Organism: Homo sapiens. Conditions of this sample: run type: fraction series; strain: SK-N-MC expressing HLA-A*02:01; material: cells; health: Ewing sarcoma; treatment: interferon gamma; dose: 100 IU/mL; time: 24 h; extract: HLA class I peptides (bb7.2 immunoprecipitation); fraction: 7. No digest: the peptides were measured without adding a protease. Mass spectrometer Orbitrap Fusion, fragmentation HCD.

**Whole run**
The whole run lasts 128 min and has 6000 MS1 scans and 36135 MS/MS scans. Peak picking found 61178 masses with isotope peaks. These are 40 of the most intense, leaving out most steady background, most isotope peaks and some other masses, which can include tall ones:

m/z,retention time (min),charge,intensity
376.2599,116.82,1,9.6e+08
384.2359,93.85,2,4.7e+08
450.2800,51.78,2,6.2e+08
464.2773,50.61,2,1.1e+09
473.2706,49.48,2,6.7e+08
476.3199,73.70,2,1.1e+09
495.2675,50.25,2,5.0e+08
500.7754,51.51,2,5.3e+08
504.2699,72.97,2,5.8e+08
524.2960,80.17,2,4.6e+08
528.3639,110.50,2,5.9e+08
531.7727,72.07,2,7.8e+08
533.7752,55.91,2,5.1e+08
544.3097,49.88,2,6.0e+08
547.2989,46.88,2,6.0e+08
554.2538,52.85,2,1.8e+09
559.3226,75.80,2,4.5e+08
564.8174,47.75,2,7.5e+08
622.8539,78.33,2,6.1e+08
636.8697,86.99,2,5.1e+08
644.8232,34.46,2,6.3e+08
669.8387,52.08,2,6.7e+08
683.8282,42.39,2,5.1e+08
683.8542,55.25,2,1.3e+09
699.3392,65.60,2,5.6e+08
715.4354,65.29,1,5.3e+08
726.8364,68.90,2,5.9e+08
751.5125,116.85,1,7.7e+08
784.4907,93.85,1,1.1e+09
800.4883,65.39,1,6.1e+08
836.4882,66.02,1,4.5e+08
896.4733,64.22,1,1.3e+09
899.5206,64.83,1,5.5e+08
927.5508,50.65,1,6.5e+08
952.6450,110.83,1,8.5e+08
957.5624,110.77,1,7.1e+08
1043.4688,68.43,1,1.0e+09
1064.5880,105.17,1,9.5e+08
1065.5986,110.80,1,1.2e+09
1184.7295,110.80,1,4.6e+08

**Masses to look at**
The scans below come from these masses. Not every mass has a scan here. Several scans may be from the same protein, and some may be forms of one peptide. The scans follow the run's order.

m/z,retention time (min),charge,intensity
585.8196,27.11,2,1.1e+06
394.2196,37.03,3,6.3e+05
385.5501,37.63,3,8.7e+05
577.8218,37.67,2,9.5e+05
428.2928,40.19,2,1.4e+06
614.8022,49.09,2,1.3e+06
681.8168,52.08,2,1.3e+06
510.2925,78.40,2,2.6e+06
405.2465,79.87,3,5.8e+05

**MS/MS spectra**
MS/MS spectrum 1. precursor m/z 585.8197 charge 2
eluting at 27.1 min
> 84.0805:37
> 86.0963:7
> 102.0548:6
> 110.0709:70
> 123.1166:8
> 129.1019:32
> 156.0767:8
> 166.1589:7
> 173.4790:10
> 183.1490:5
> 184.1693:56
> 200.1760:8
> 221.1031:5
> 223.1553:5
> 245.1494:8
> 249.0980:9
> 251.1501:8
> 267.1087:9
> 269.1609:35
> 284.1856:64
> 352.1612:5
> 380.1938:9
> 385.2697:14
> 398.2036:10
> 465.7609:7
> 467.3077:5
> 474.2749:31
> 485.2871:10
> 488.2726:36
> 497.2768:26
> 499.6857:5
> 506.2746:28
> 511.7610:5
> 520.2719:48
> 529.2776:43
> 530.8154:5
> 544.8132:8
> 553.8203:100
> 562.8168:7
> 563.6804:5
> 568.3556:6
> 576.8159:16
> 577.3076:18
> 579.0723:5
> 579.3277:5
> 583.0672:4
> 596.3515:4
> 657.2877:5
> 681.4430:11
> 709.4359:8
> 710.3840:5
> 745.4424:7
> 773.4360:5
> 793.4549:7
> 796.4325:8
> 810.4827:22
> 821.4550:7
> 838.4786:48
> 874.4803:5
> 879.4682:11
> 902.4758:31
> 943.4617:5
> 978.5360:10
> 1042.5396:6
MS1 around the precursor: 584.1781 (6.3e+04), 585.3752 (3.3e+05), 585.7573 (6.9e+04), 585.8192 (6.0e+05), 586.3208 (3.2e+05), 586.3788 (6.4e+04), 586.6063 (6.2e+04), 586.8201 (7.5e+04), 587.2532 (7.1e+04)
Assigned peaks: 84.0805 immonium K-NH3, 86.0963 immonium L/I, 102.0548 immonium E, 110.0709 immonium H, 200.1760 a2, 251.1501 y2-H2O, 269.1609 y2, 380.1938 y3-H2O, 398.2036 y3, 467.3077 b4-CH4SO, 511.7610 b8-NH3^2, 520.2719 b8^2, 553.8203 prec-CH4SO^2, 576.8159 prec-H2O^2, 577.3076 prec-NH3^2, 596.3515 b5-CH4SO, 709.4359 b6-CH4SO, 745.4424 a6, 773.4360 b6, 796.4325 y6, 838.4786 b7-CH4SO, 874.4803 a7, 879.4682 y7-CH4SO, 902.4758 b7, 943.4617 y7, 978.5360 y8-CH4SO, 1042.5396 y8
Best hit: KVM[+15.9949]REIEHL, probability 0.99
From: Structural maintenance of chromosomes protein 2 (SMC2, O95347)

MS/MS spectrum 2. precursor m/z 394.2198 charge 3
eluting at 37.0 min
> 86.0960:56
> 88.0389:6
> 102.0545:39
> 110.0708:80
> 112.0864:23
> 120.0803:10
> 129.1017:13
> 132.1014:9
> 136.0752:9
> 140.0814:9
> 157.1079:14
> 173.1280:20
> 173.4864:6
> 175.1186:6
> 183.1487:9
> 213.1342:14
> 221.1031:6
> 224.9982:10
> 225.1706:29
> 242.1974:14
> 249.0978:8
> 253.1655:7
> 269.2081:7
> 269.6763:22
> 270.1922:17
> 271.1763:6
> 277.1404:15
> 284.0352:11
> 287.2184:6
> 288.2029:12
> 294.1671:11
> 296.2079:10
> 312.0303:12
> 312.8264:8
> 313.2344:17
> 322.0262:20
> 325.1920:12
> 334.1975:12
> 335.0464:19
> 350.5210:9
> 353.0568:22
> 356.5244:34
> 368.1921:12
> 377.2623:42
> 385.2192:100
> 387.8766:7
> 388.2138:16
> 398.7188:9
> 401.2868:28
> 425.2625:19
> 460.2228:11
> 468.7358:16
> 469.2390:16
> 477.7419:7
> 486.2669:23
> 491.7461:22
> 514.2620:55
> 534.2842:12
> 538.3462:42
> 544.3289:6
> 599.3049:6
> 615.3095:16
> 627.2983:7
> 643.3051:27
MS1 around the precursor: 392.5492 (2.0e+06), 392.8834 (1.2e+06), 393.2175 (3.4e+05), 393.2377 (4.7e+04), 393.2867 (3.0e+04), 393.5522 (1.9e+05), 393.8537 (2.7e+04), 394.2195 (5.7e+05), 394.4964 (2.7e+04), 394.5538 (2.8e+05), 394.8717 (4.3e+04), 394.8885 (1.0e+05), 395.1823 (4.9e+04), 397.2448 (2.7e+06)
Assigned peaks: 86.0960 immonium L/I, 88.0389 immonium D, 102.0545 immonium E, 110.0708 immonium H, 112.0864 immonium R-NH3, 132.1014 y1, 242.1974 a2, 253.1655 b2-NH3, 269.6763 y4^2, 270.1922 b2, 294.1671 int(HR), 325.1920 y5-H2O^2, 334.1975 y5^2, 368.1921 b3-NH3, 385.2192 b3, 388.2138 prec-H2O^3, 398.7188 y6^2, 401.2868 y3, 460.2228 b7-NH3^2, 468.7358 b7^2, 469.2390 b7^2 M+1, 486.2669 a4, 514.2620 b4, 538.3462 y4, 615.3095 a5, 643.3051 b5
Best hit: RLDEEHRLI, probability 0.99
From: Dystrobrevin alpha (DTNA, Q9Y4J8) (or a close relative)

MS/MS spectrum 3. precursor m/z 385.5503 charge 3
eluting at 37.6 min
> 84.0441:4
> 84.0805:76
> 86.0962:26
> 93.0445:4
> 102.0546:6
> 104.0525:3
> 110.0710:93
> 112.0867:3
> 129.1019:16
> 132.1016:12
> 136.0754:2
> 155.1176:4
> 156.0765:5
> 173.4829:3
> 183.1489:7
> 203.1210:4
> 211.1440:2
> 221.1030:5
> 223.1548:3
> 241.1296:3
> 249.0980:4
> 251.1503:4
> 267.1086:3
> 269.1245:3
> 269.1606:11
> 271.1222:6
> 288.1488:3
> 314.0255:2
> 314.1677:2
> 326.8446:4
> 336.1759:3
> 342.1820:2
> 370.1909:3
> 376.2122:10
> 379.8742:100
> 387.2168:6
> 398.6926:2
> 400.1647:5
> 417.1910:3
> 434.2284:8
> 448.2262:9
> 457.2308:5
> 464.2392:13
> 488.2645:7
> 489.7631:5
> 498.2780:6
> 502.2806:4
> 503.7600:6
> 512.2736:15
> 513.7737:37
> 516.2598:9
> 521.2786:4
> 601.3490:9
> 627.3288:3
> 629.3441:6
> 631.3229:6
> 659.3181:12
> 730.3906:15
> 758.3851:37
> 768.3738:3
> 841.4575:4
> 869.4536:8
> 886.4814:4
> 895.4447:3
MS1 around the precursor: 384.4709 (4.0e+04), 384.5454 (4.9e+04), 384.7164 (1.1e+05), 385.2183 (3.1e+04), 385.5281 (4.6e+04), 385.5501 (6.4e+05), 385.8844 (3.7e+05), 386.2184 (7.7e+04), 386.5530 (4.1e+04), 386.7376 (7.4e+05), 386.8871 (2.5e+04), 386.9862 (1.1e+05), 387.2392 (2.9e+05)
Against scan 1, the neutral mass is about 16.00 Da lighter. Shared peaks include scan 1's y2. Shifted by that mass, divided by the ion's charge: scan 1's b7 to 886.4814, b8^2 to 512.2736.
Assigned peaks: 84.0441 immonium E-H2O, 84.0805 immonium K-NH3, 86.0962 immonium L/I, 102.0546 immonium E, 104.0525 immonium M, 110.0710 immonium H, 112.0867 immonium R-NH3, 132.1016 y1, 211.1440 b2-NH3, 249.0980 int(EH-H2O), 251.1503 y2-H2O, 267.1086 int(EH), 269.1606 y2, 288.1488 int(MR), 314.1677 b5-NH3^2, 342.1820 b3-NH3, 379.8742 prec-NH3^3, 387.2168 int(VMR), 417.1910 int(MRE), 464.2392 y7^2, 503.7600 b8-NH3^2, 512.2736 b8^2, 513.7737 y8^2, 516.2598 int(VMRE), 627.3288 b5-NH3, 869.4536 b7-NH3, 886.4814 b7
Best hit: KVMREIEHL, probability 0.98
From: Structural maintenance of chromosomes protein 2 (SMC2, O95347)

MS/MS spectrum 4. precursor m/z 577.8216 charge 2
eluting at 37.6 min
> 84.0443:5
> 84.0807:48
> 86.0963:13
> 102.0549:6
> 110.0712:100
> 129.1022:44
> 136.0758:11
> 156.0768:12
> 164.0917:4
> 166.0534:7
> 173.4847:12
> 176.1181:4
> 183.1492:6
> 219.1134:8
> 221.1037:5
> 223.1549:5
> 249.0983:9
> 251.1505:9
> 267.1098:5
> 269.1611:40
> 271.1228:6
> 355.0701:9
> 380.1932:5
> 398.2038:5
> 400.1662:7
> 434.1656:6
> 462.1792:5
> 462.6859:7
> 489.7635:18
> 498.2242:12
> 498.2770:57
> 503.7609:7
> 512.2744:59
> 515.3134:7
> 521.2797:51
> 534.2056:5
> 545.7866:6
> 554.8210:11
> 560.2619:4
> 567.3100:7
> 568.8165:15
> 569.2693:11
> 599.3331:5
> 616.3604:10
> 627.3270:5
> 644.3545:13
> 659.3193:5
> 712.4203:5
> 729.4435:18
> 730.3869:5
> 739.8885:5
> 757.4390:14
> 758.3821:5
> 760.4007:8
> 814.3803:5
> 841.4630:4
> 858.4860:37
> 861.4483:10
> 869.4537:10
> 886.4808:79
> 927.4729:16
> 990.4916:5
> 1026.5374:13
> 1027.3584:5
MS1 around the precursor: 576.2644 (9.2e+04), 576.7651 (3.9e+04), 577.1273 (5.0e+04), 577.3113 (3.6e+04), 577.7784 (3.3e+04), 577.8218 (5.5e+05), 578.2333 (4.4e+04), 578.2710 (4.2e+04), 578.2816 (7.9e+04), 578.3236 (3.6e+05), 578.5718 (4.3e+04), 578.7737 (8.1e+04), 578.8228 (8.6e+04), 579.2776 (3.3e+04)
The same neutral mass as scan 3, at another charge and at about the same time. Shared peaks include scan 3's b7, b8^2 and y2.
Assigned peaks: 84.0443 immonium E-H2O, 84.0807 immonium K-NH3, 86.0963 immonium L/I, 102.0549 immonium E, 110.0712 immonium H, 249.0983 int(EH-H2O), 251.1505 y2-H2O, 267.1098 int(EH), 269.1611 y2, 380.1932 y3-H2O, 398.2038 y3, 503.7609 b8-NH3^2, 512.2744 b8^2, 515.3134 b4, 568.8165 prec-H2O^2, 616.3604 a5, 627.3270 b5-NH3, 644.3545 b5, 729.4435 a6, 757.4390 b6, 858.4860 a7, 869.4537 b7-NH3, 886.4808 b7, 927.4729 y7, 1026.5374 y8
Best hit: KVMREIEHL, probability 0.99
From: Structural maintenance of chromosomes protein 2 (SMC2, O95347)

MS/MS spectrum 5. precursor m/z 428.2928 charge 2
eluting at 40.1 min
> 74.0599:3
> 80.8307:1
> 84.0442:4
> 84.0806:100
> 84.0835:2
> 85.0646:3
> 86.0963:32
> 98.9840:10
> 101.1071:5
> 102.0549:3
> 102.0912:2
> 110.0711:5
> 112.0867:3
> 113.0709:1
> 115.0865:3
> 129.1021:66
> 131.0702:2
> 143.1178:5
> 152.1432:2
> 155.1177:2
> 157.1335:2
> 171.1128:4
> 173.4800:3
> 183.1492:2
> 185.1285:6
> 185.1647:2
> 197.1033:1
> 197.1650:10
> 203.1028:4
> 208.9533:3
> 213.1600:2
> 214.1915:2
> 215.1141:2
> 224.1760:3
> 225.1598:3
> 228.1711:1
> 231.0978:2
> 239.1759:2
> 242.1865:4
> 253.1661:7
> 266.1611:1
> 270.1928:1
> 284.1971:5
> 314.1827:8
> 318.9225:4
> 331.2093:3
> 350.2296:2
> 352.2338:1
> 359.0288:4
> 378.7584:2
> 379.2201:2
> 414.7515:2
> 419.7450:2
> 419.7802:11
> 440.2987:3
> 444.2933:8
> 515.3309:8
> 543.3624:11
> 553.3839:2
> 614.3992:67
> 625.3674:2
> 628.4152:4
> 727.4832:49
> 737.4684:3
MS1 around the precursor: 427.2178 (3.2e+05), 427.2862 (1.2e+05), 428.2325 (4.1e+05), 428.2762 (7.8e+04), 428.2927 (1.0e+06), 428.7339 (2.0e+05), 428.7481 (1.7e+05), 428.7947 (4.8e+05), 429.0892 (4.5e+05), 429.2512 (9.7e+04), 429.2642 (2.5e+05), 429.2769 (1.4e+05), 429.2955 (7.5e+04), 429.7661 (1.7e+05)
Assigned peaks: 84.0806 immonium K-NH3, 86.0963 immonium L/I, 101.1071 a1, 112.0867 immonium R-NH3, 214.1915 a2, 224.1760 b2-H2O, 225.1598 b2-NH3, 242.1865 b2, 284.1971 int(LAV), 314.1827 y3-NH3, 331.2093 y3, 419.7802 prec-NH3^2, 440.2987 int(AVIR), 444.2933 y4, 543.3624 y5, 614.3992 y6, 727.4832 y7
Best hit: KLAVIRGV, probability 0.99
From: DNA repair protein SWI5 homolog (SWI5, Q1ZZU3)

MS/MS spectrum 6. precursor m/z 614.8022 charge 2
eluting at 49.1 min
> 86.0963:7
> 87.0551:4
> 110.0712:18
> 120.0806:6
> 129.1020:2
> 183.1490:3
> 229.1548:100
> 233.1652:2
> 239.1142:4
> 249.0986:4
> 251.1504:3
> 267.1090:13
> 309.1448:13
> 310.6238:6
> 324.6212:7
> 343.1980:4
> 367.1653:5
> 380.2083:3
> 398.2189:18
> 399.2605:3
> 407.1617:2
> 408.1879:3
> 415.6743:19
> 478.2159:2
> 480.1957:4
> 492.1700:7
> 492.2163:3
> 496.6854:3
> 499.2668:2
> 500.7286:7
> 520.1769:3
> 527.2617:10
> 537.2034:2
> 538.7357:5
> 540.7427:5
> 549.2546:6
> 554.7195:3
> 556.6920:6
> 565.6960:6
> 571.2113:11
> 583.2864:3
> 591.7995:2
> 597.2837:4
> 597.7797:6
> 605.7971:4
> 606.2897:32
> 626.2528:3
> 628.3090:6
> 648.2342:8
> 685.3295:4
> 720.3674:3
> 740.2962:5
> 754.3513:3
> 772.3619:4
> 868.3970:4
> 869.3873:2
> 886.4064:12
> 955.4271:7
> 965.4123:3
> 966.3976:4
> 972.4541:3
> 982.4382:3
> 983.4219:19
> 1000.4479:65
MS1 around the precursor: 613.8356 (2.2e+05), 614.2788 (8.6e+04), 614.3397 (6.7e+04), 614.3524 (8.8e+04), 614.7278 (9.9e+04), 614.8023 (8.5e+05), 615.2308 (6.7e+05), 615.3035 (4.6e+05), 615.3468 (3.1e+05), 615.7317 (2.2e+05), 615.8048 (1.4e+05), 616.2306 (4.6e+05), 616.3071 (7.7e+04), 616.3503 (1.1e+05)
Assigned peaks: 86.0963 immonium L/I, 87.0551 immonium N, 110.0712 immonium H, 120.0806 immonium F, 229.1548 y2, 233.1652 a2, 239.1142 int(HE-CO), 249.0986 int(HE-H2O), 251.1504 int(LH), 267.1090 int(HE), 343.1980 y3, 380.2083 b3-H2O, 398.2189 b3, 492.2163 b9-NH3^2, 499.2668 a4, 500.7286 b9^2, 527.2617 b4, 540.7427 b10-NH3^2, 549.2546 b10^2, 583.2864 y6-H2O, 605.7971 prec-H2O^2, 606.2897 prec-NH3^2, 628.3090 b5, 685.3295 b6, 754.3513 b7-H2O, 772.3619 b7, 868.3970 b8-H2O, 869.3873 b8-NH3, 886.4064 b8, 972.4541 a9, 982.4382 b9-H2O, 983.4219 b9-NH3, 1000.4479 b9
Best hit: FLHETGSNNPL, probability 0.99
From: Cytochrome b (MT-CYB, P00156)

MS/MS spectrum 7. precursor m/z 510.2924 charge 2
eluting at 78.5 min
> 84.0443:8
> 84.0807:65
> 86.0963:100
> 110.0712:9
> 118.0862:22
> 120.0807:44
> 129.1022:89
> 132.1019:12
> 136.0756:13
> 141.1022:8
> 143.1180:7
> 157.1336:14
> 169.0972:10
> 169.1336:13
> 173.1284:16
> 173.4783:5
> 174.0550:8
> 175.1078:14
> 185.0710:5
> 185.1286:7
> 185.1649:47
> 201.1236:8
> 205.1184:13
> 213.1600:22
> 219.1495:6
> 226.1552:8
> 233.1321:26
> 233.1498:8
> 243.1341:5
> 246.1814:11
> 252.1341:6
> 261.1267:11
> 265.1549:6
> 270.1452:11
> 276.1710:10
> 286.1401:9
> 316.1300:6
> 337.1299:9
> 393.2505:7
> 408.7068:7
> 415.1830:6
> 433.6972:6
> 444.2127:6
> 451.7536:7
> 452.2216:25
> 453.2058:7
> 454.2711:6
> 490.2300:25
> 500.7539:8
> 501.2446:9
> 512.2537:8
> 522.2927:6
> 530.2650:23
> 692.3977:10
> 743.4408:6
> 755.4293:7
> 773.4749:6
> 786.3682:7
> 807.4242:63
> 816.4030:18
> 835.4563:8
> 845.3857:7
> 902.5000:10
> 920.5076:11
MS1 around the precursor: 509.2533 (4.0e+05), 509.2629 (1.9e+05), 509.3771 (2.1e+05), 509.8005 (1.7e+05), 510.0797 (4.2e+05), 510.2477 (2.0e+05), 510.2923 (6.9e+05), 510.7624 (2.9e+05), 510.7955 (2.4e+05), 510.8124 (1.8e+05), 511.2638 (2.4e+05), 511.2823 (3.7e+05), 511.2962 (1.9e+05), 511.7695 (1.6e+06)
Assigned peaks: 84.0443 immonium E-H2O, 84.0807 immonium K-NH3, 86.0963 immonium L/I, 118.0862 y1, 120.0807 immonium F, 185.1649 a2, 213.1600 b2, 246.1814 y2, 286.1401 int(LDG), 393.2505 y3, 415.1830 int(DGLE), 451.7536 b8^2, 522.2927 y4, 692.3977 y6, 807.4242 y7, 902.5000 b8, 920.5076 y8
Best hit: VLDGLEFKV, probability 0.99
From: Structural maintenance of chromosomes protein 2 (SMC2, O95347)

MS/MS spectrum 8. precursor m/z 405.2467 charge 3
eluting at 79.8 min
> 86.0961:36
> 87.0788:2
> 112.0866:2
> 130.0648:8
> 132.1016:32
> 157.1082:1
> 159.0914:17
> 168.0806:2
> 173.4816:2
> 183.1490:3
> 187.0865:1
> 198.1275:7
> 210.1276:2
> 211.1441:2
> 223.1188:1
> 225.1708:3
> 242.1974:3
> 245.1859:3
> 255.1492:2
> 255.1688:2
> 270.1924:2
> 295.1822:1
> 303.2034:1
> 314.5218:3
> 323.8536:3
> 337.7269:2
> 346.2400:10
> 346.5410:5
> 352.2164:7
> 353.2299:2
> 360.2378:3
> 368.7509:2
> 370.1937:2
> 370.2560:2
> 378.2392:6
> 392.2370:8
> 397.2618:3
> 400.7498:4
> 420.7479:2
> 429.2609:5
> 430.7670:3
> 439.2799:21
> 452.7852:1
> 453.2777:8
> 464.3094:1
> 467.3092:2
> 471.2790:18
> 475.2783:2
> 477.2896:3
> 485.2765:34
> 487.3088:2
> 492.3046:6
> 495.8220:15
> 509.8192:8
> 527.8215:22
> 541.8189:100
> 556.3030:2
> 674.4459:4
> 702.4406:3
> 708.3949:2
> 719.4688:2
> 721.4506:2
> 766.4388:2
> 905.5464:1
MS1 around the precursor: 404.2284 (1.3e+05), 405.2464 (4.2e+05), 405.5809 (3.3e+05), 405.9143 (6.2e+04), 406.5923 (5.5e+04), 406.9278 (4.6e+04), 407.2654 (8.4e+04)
Assigned peaks: 86.0961 immonium L/I, 112.0866 immonium R-NH3, 132.1016 y1, 159.0914 immonium W, 183.1490 int(PL-CO), 211.1441 int(PL), 242.1974 a2, 245.1859 y2, 270.1924 b2, 353.2299 b3-CH4SO, 392.2370 b6^2, 485.2765 b7^2, 541.8189 b8^2, 556.3030 b4-NH3, 719.4688 b6-CH4SO, 766.4388 b6-NH3, 905.5464 b7-CH4SO
Best hit: RLM[+15.9949]RPLWLL, probability 0.99
From: Sodium/hydrogen exchanger 6 (SLC9A6, Q92581)

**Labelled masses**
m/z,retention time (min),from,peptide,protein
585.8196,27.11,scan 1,KVM[+15.9949]REIEHL,SMC2
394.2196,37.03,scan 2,RLDEEHRLI,DTNA (or a close relative)
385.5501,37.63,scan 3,KVMREIEHL,SMC2
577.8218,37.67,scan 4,KVMREIEHL,SMC2
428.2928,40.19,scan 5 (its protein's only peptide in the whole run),KLAVIRGV,SWI5 (rests on one peptide)
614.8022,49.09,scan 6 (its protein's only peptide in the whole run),FLHETGSNNPL,MT-CYB (rests on one peptide)
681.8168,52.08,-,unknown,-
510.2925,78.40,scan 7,VLDGLEFKV,SMC2
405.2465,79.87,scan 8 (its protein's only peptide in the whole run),RLM[+15.9949]RPLWLL,SLC9A6 (rests on one peptide)

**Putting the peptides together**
- Scans 1, 3, 4 and 7: 2 peptides of Structural maintenance of chromosomes protein 2 (SMC2, O95347). These scans cover residues 222-230 and 1064-1072 of its 1197 residues.